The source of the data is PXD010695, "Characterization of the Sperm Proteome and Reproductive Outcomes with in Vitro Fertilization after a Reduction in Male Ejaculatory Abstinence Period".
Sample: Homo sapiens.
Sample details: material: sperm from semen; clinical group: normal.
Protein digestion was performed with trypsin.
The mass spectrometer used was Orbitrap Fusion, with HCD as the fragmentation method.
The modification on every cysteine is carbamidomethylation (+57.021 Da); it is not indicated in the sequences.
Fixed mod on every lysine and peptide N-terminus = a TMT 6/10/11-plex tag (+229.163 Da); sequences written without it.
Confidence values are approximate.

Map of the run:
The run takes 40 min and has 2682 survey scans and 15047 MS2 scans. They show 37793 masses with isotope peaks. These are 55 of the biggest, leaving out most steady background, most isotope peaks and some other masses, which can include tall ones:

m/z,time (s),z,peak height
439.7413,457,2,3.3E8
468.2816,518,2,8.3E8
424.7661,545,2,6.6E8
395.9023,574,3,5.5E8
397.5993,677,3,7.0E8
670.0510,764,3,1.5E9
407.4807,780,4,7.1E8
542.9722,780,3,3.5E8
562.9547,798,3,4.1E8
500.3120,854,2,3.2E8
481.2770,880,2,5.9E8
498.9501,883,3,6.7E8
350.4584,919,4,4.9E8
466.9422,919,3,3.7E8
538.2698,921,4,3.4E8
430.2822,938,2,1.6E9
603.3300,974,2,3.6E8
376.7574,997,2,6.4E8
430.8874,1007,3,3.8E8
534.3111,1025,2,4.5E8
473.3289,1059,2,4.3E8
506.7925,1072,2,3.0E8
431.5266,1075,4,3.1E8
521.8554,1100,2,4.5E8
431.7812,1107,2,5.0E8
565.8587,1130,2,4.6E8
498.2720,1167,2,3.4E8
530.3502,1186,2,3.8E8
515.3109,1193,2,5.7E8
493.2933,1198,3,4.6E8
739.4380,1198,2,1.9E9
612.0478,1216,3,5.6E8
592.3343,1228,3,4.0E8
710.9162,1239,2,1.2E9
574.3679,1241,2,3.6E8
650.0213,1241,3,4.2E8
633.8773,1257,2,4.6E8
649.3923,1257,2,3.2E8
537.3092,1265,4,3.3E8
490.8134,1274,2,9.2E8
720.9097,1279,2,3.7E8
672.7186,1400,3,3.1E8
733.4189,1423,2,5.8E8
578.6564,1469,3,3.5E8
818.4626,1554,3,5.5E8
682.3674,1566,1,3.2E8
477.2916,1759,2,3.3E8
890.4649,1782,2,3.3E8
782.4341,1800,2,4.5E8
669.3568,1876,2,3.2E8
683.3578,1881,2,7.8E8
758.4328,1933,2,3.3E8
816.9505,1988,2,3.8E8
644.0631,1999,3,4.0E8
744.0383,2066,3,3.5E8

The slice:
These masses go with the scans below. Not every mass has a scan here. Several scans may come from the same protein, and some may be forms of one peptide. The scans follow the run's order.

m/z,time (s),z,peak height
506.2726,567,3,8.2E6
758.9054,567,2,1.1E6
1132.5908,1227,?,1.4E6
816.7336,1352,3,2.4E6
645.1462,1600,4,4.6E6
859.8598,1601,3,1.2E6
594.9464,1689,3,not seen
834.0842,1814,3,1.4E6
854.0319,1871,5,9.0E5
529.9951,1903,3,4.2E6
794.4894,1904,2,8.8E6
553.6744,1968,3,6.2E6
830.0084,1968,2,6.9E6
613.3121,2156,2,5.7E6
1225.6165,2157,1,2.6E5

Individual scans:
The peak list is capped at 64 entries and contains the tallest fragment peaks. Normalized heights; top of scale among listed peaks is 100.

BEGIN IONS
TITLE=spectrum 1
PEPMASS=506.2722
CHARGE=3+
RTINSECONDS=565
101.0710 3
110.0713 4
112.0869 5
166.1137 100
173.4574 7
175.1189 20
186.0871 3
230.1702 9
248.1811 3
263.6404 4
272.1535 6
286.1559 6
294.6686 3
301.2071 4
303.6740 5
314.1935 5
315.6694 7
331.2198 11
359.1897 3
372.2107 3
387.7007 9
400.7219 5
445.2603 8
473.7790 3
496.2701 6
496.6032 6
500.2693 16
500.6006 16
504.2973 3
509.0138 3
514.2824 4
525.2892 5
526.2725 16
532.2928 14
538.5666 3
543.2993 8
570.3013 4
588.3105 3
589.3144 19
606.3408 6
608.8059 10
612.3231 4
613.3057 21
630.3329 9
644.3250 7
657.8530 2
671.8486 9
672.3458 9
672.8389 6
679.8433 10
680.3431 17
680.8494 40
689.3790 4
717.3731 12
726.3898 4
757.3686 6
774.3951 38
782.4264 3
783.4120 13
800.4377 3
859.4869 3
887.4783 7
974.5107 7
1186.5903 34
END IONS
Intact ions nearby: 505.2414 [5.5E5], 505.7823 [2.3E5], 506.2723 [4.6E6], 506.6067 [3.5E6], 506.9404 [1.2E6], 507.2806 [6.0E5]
Peak identities:
175.1189: y_1+ +R
331.2198: y_2+ +R
166.1137: y_2++
543.2993: y_4+ +PD
272.1535: y_4++
630.3329: y_5+ +S
315.6694: y_5++
372.2107: y_6++ +L
800.4377: y_7+ +G
400.7219: y_7++
608.8059: y_12++
301.2071: b_1+ +A
445.2603: b_3+ +SG
532.2928: b_4+ +S
589.3144: b_5+ +G
717.3731: b_6+ +Q
774.3951: b_7+ +G
887.4783: b_8+ +L
974.5107: b_9+ +S
1186.5903: b_11+ +PD
671.8486: b_12++ +R
314.1935: y_2-NH3+
525.2892: y_4-H2O+
526.2725: y_4-NH3+
263.6404: y_4-NH3++
612.3231: y_5-H2O+
613.3057: y_5-NH3+
726.3898: y_6-NH3+
782.4264: y_7-H2O+
783.4120: y_7-NH3+
514.2824: b_4-H2O+
757.3686: b_7-NH3+
504.2973: a_4+
689.3790: a_6+
859.4869: a_8+
500.2693: precursor-H2O+++
500.6006: precursor-NH3+++
186.0871: internal-GQ
101.0710: immonium Q
112.0869: immonium R-NH3
230.1702: intact tag
672.3458: b_12++ 13C
Proposed sequence: ASGSGQGLSPDRR
How sure: 99%

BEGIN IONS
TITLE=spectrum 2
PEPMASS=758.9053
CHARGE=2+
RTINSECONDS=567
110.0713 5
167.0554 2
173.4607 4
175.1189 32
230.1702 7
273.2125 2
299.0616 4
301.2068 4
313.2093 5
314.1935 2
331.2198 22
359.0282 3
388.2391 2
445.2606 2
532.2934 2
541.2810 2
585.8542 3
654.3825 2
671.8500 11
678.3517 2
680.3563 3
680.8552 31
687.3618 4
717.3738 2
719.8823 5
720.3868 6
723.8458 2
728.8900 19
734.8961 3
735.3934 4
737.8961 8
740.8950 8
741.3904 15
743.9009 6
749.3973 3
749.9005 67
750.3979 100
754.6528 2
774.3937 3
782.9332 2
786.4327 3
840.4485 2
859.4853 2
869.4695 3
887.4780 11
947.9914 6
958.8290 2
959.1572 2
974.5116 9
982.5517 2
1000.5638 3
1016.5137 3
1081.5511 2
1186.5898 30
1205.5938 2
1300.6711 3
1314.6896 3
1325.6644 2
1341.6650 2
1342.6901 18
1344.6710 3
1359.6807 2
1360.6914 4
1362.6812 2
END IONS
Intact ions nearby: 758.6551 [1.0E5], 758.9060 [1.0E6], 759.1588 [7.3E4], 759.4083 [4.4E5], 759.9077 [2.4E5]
The same neutral mass as scan 1, in a different charge state and at about the same time. Shared peaks include that scan's b_6+, b_7+, b_8+, b_9+, b_11+, b_12++, y_1+ and y_2+.
Peak identities:
175.1189: y_1+ +R
331.2198: y_2+ +R
301.2068: b_1+ +A
388.2391: b_2+ +S
445.2606: b_3+ +G
532.2934: b_4+ +S
717.3738: b_6+ +GQ
774.3937: b_7+ +G
887.4780: b_8+ +L
974.5116: b_9+ +S
1186.5898: b_11+ +PD
1342.6901: b_12+ +R
671.8500: b_12++
313.2093: y_2-H2O+
314.1935: y_2-NH3+
869.4695: b_8-H2O+
1325.6644: b_12-NH3+
273.2125: a_1+
859.4853: a_8+
1314.6896: a_12+
749.9005: precursor-H2O++
750.3979: precursor-NH3++
230.1702: intact tag
Proposed sequence: ASGSGQGLSPDRR
How sure: 99%

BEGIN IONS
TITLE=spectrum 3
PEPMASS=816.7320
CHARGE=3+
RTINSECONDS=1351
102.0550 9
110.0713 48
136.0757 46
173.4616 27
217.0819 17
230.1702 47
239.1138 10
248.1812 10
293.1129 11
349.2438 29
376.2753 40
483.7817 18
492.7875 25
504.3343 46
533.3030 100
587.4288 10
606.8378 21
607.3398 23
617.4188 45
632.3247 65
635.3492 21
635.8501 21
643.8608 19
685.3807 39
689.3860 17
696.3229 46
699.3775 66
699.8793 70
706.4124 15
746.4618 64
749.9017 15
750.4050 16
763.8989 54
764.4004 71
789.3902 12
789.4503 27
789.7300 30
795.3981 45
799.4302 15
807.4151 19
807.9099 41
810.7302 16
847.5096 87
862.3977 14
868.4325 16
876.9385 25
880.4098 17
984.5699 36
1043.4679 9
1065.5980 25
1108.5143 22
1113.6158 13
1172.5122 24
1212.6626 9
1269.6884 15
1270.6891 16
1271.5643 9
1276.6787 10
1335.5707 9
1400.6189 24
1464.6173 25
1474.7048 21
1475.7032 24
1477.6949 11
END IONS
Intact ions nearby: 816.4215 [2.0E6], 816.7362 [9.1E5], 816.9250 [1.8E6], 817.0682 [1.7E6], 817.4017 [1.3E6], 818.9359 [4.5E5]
Peak identities:
376.2753: y_1+ +K
504.3343: y_2+ +Q
617.4188: y_3+ +L
746.4618: y_4+ +E
847.5096: y_5+ +T
984.5699: y_6+ +H
492.7875: y_6++
1113.6158: y_7+ +E
1276.6787: y_8+ +Y
876.9385: y_12++
696.3229: b_4+
880.4098: b_6+ +PS
1043.4679: b_7+ +Y
1172.5122: b_8+ +E
1335.5707: b_9+ +Y
1464.6173: b_10+ +E
483.7817: y_6-H2O++
868.4325: y_12-NH3++
632.3247: b_4-CH4SO+
862.3977: b_6-H2O+
1108.5143: b_8-CH4SO+
1400.6189: b_10-CH4SO+
349.2438: a_1+
795.3981: precursor-CH4SO+++
810.7302: precursor-H2O+++
102.0550: immonium E
110.0713: immonium H
136.0757: immonium Y
230.1702: intact tag
Proposed sequence: FM[Oxidation]GDPSYEYEHTELQK
How sure: 99%

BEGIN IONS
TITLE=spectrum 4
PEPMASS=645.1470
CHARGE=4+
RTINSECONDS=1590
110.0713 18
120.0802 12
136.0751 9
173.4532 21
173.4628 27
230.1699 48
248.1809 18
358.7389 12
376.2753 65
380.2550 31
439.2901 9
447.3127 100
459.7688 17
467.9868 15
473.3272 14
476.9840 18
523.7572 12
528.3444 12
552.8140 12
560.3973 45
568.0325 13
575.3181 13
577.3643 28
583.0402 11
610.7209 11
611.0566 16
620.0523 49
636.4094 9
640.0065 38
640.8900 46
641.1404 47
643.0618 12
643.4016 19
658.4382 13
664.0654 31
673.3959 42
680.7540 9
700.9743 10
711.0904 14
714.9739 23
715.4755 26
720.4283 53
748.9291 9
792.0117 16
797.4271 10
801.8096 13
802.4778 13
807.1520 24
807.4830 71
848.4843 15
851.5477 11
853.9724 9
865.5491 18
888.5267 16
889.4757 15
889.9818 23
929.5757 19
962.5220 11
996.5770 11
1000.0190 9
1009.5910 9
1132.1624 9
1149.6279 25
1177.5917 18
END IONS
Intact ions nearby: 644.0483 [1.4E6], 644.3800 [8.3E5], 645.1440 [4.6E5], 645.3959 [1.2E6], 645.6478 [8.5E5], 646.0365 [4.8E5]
Peak identities:
376.2753: y_1+ +K
447.3127: y_2+ +A
560.3973: y_3+ +L
720.4283: y_4+ +C
848.4843: y_5+ +Q
1149.6279: y_8+ +PGF
575.3181: y_8++
358.7389: b_2++ +KE
658.4382: b_5++ +LEK
439.2901: b_5+++
714.9739: b_6++ +I
476.9840: b_6+++
792.0117: b_8++ +PG
528.3444: b_8+++
865.5491: b_9++ +F
577.3643: b_9+++
929.5757: b_10++ +Q
620.0523: b_10+++
1009.5910: b_11++ +C
673.3959: b_11+++
711.0904: b_12+++ +L
640.8900: precursor-NH3++++
120.0802: immonium F
230.1699: intact tag
641.1404: precursor-NH3++++ 13C
715.4755: b_6++ 13C
Proposed sequence: KELEKIPGFQCLAK
How sure: 99%

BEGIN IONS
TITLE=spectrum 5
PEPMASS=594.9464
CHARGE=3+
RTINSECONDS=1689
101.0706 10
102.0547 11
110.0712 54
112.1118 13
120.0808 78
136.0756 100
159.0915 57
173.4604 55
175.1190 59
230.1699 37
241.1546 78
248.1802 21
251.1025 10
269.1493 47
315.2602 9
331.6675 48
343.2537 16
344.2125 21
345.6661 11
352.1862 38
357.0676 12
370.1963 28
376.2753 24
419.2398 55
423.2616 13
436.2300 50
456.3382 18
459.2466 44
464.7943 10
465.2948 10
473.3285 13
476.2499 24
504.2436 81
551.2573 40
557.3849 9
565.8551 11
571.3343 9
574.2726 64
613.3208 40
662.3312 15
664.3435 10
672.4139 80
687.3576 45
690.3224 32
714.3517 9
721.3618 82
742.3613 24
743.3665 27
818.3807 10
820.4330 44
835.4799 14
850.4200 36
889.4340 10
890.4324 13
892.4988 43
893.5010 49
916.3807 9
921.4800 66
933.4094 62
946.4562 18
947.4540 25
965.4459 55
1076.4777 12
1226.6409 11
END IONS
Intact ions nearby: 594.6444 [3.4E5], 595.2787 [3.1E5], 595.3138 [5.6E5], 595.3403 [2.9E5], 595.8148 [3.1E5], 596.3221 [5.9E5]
Peak identities:
175.1190: y_1+ +R
459.2466: y_3+ +FH
574.2726: y_4+ +D
687.3576: y_5+ +L
850.4200: y_6+ +Y
965.4459: y_7+ +N[Deamidated]
344.2125: b_1+ +N
504.2436: b_2+ +C
690.3224: b_3+ +W
818.3807: b_4+ +Q
933.4094: b_5+ +N[Deamidated]
1076.4777: y_8-NH3+
916.3807: b_5-NH3+
476.2499: a_2+
662.3312: a_3+
101.0706: immonium Q
110.0712: immonium H
120.0808: immonium F
136.0756: immonium Y
159.0915: immonium W
230.1699: intact tag
Proposed sequence: NCWQN[Deamidated]YLDFHR
How sure: 99%

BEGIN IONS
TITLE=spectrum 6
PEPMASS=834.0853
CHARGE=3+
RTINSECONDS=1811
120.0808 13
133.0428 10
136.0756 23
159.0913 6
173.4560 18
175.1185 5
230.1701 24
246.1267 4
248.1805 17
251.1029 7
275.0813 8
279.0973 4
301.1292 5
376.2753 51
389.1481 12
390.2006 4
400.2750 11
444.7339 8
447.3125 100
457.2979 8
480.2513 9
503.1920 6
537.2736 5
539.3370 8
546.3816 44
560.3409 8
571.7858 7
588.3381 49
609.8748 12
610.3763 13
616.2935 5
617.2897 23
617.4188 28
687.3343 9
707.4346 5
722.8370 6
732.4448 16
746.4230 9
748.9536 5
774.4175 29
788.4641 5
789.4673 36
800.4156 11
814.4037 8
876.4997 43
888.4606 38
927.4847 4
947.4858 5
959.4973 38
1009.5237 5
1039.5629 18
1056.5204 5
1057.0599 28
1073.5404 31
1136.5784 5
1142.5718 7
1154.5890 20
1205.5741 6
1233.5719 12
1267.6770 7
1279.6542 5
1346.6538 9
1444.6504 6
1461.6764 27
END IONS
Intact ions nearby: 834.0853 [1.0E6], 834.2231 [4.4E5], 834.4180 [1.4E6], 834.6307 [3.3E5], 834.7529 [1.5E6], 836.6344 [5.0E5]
Peak identities:
376.2753: y_1+ +K
447.3125: y_2+ +A
546.3816: y_3+ +V
617.4188: y_4+ +A
732.4448: y_5+ +D
789.4673: y_6+ +G
876.4997: y_7+ +S
1039.5629: y_8+ +Y
1154.5890: y_9+ +D
1267.6770: y_10+ +L
400.2750: b_2+ +GI
457.2979: b_3+ +G
588.3381: b_4+ +M
774.4175: b_5+ +W
888.4606: b_6+ +N
959.4973: b_7+ +A
1073.5404: b_8+ +N
1233.5719: b_9+ +C
1346.6538: b_10+ +L
1461.6764: b_11+ +D
1136.5784: y_9-H2O+
1056.5204: b_8-NH3+
1444.6504: b_11-NH3+
560.3409: a_4+
746.4230: a_5+
1205.5741: a_9+
251.1029: internal-YS
275.0813: internal-NC
279.0973: internal-DY
301.1292: internal-WN
389.1481: internal-CLD
503.1920: internal-NCLD
133.0428: immonium C(cam)
136.0756: immonium Y
159.0913: immonium W
230.1701: intact tag
Proposed sequence: GIGMWNANCLDYSGDAVAK
How sure: 99%

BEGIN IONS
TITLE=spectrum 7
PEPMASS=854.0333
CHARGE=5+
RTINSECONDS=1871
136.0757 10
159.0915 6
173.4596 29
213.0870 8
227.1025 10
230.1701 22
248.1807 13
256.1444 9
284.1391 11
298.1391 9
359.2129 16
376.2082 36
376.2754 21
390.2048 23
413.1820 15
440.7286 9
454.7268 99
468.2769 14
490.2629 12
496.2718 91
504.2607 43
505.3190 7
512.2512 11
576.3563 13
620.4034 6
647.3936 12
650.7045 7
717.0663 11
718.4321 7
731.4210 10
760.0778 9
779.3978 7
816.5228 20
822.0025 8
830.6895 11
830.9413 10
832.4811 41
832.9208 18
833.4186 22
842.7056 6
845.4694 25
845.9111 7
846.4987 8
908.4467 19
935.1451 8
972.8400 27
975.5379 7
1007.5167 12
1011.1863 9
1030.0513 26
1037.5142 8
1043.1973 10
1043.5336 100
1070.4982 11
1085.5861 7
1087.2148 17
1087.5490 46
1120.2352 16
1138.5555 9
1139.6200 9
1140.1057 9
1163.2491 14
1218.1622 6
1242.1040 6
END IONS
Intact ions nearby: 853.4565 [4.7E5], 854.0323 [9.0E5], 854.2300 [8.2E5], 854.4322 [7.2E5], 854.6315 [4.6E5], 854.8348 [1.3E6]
Peak identities:
376.2754: y_1+ +K
505.3190: y_2+ +E
576.3563: y_3+ +A
647.3936: y_4+ +A
718.4321: y_5+ +A
975.5379: y_7+ +EQ
731.4210: y_9++ +KE
1030.0513: y_14++
935.1451: y_19+++
972.8400: y_20+++ +L
1011.1863: y_21+++ +D
1043.5336: y_22+++ +P
1087.2148: y_23+++ +M
1120.2352: y_24+++ +V
1163.2491: y_25+++ +E
359.2129: b_1+ +E
496.2718: b_2+ +H
779.3978: b_4+ +PW
390.2048: b_4++
908.4467: b_5+ +E
454.7268: b_5++
1007.5167: b_6+ +V
504.2607: b_6++
1138.5555: b_7+ +M
468.2769: a_2+
213.0870: internal-PD
227.1025: internal-PE
256.1444: internal-PW-CO
284.1391: internal-PW
413.1820: internal-PWE
512.2512: internal-PWEV
136.0757: immonium Y
159.0915: immonium W
230.1701: intact tag
1087.5490: y_23+++ 13C
Proposed sequence: EHPWEVMPDLYFYRDPEEIEKEEQAAAEK
How sure: 99%

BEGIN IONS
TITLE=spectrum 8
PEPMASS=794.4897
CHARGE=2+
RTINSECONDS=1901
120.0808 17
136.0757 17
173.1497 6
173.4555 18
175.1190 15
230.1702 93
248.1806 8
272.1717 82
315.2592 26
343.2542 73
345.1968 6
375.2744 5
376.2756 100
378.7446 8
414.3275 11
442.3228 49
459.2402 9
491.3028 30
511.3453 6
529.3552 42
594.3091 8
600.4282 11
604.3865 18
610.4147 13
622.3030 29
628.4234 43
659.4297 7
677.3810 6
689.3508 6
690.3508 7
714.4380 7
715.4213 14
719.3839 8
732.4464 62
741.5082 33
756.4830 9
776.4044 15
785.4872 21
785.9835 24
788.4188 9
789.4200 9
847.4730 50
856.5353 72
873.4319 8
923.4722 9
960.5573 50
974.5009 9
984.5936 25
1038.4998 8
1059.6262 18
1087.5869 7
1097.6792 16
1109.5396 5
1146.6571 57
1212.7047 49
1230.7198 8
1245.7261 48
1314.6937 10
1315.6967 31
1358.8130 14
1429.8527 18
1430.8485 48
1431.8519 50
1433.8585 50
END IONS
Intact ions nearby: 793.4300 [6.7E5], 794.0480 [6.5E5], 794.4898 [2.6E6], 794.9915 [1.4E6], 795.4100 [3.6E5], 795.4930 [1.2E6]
Peak identities:
376.2756: y_1+ +K
491.3028: y_2+ +D
604.3865: y_3+ +I
732.4464: y_4+ +Q
847.4730: y_5+ +D
960.5573: y_6+ +I
1059.6262: y_7+ +V
1146.6571: y_8+ +S
1245.7261: y_9+ +V
343.2542: b_1+ +L
442.3228: b_2+ +V
529.3552: b_3+ +S
628.4234: b_4+ +V
741.5082: b_5+ +I
856.5353: b_6+ +D
984.5936: b_7+ +Q
1097.6792: b_8+ +I
1212.7047: b_9+ +D
714.4380: y_4-H2O+
715.4213: y_4-NH3+
511.3453: b_3-H2O+
610.4147: b_4-H2O+
315.2592: a_1+
414.3275: a_2+
600.4282: a_4+
785.4872: precursor-H2O++
785.9835: precursor-NH3++
230.1702: intact tag
Proposed sequence: LVSVIDQIDK
How sure: 99%
Likely also present: DNYPPGFSYADFGPQFTAR, charge 3, m/z 793.71; its peaks: y_1+ 175.1190, b_2+ 459.2402, b_3+ 622.3030, y_6+ 719.3839, y_7+ 776.4044, b_6+ 873.4319, y_8+ 923.4722, y_9+ 1038.4998, y_10+ 1109.5396

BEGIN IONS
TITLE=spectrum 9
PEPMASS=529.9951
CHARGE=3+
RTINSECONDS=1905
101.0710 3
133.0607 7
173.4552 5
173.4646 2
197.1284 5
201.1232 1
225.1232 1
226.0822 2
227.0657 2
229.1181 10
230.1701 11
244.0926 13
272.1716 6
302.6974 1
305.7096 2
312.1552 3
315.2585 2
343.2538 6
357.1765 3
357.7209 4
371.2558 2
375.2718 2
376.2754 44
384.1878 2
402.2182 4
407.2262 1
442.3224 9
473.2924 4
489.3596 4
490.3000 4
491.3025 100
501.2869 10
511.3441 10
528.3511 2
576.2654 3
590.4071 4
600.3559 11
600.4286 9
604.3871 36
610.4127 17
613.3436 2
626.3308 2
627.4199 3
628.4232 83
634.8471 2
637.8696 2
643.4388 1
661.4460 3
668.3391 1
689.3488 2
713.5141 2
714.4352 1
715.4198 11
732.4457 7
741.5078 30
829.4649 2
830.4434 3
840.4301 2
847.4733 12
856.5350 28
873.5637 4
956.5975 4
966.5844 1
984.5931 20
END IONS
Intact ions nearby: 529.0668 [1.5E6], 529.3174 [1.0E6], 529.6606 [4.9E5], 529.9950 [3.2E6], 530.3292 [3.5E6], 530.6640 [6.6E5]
Same neutral mass as scan 8, in a different charge state and at about the same time. The peaks in common include that scan's b_5+, b_6+, b_7+, y_1+, y_2+, y_3+, y_4+ and y_5+.
Peak identities:
376.2754: y_1+ +K
491.3025: y_2+ +D
604.3871: y_3+ +I
302.6974: y_3++
732.4457: y_4+ +Q
847.4733: y_5+ +D
343.2538: b_1+ +L
442.3224: b_2+ +V
628.4232: b_4+ +SV
741.5078: b_5+ +I
856.5350: b_6+ +D
984.5931: b_7+ +Q
473.2924: y_2-H2O+
714.4352: y_4-H2O+
715.4198: y_4-NH3+
357.7209: y_4-H2O++
829.4649: y_5-H2O+
830.4434: y_5-NH3+
511.3441: b_3-H2O+
610.4127: b_4-H2O+
966.5844: b_7-H2O+
315.2585: a_1+
600.4286: a_4+
713.5141: a_5+
956.5975: a_7+
201.1232: internal-ID-CO
229.1181: internal-ID
244.0926: internal-DQ
357.1765: internal-IDQ
101.0710: immonium Q
230.1701: intact tag
Proposed sequence: LVSVIDQIDK
How sure: 99%

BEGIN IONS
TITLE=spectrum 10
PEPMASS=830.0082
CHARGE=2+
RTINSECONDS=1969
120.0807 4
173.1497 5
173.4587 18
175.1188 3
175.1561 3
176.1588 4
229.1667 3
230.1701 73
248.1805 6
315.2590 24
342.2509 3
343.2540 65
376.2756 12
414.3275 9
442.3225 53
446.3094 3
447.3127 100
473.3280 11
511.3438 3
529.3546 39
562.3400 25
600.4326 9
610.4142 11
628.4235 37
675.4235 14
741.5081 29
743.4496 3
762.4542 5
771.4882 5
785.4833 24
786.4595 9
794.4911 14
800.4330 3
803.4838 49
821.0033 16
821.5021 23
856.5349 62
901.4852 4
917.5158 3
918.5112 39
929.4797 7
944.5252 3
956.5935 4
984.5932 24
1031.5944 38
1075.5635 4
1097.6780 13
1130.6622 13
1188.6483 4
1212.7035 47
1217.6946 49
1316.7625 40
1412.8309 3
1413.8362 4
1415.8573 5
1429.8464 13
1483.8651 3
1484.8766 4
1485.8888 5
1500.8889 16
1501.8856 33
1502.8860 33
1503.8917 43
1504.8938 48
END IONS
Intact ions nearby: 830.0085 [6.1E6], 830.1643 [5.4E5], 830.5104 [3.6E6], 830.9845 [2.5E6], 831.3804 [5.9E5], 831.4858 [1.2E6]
Relative to scan 8, the neutral mass is about 71.04 Da heavier. Recurring here: that scan's b_2+, b_3+, b_4+, b_5+, b_6+, b_7+, b_8+ and b_9+. Shifted by that mass: scan 8's y_1+ to 447.3127 (y_2+ here), y_2+ to 562.3400 (y_3+ here), y_3+ to 675.4235 (y_4+ here), y_4+ to 803.4838 (y_5+ here), y_5+ to 918.5112 (y_6+ here).
Peak identities:
447.3127: y_2+ +KA
562.3400: y_3+ +D
675.4235: y_4+ +I
803.4838: y_5+ +Q
918.5112: y_6+ +D
1031.5944: y_7+ +I
1130.6622: y_8+ +V
1217.6946: y_9+ +S
1316.7625: y_10+ +V
343.2540: b_1+ +L
442.3225: b_2+ +V
529.3546: b_3+ +S
628.4235: b_4+ +V
741.5081: b_5+ +I
856.5349: b_6+ +D
984.5932: b_7+ +Q
1097.6780: b_8+ +I
1212.7035: b_9+ +D
785.4833: b_10++ +K
786.4595: y_5-NH3+
901.4852: y_6-NH3+
511.3438: b_3-H2O+
610.4142: b_4-H2O+
315.2590: a_1+
414.3275: a_2+
600.4326: a_4+
956.5935: a_7+
821.0033: precursor-H2O++
821.5021: precursor-NH3++
230.1701: intact tag
Proposed sequence: LVSVIDQIDKA
How sure: 99%

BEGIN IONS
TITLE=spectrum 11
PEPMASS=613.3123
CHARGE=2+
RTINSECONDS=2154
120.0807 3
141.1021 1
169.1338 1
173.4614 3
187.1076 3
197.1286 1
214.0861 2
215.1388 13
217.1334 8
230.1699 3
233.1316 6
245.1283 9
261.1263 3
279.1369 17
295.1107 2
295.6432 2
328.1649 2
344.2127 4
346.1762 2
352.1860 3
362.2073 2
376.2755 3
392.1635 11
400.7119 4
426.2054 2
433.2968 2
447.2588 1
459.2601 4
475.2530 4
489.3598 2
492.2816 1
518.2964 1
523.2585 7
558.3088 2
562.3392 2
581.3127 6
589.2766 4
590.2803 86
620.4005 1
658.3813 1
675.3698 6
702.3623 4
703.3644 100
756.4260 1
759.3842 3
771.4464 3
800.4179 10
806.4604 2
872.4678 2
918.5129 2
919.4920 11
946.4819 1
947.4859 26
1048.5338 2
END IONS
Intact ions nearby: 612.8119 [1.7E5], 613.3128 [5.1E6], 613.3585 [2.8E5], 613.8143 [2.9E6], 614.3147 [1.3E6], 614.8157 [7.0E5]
Peak identities:
279.1369: y_2+ +M[Oxidation]L
426.2054: y_3+ +F
523.2585: y_4+ +P
344.2127: b_1+ +N
475.2530: b_2+ +M
590.2803: b_3+ +D
703.3644: b_4+ +L
800.4179: b_5+ +P
947.4859: b_6+ +F
215.1388: y_2-CH4SO+
261.1263: y_2-H2O+
362.2073: y_3-CH4SO+
459.2601: y_4-CH4SO+
447.2588: a_2+
675.3698: a_4+
919.4920: a_6+
581.3127: precursor-CH4SO++
217.1334: internal-PF-CO
245.1283: internal-PF
295.1107: internal-FM[Oxidation]
392.1635: internal-PFM[Oxidation]
120.0807: immonium F
230.1699: intact tag
Proposed sequence: NMDLPFM[Oxidation]L
How sure: 99%

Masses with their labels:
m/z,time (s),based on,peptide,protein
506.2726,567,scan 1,ASGSGQGLSPDRR,RSPH9
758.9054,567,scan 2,ASGSGQGLSPDRR,RSPH9
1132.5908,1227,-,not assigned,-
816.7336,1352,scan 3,FM[Oxidation]GDPSYEYEHTELQK,RSPH9
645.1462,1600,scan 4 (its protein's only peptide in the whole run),KELEKIPGFQCLAK,RBBP9 (rests on one peptide)
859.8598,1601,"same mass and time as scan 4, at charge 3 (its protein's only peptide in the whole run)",KELEKIPGFQCLAK,RBBP9 (rests on one peptide)
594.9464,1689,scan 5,NCWQN[Deamidated]YLDFHR,COX6B1
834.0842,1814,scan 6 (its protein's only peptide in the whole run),GIGMWNANCLDYSGDAVAK,CTBS (rests on one peptide)
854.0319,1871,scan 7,EHPWEVMPDLYFYRDPEEIEKEEQAAAEK,RPSA2 (or a close relative)
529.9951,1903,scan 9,LVSVIDQIDK,RSPH9
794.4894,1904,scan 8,LVSVIDQIDK,RSPH9
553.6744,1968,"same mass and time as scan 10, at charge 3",LVSVIDQIDKA,RSPH9
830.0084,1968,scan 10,LVSVIDQIDKA,RSPH9
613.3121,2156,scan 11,NMDLPFM[Oxidation]L,RSPH9
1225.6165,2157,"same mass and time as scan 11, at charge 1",NMDLPFM[Oxidation]L,RSPH9

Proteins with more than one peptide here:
- Scans 1, 2, 3, 8, 9, 10 and 11: 5 peptides of Radial spoke head protein 9 homolog (RSPH9, Q9H1X1). These scans cover residues 13-25, 103-118, 140-150 and 269-276 of its 276 residues.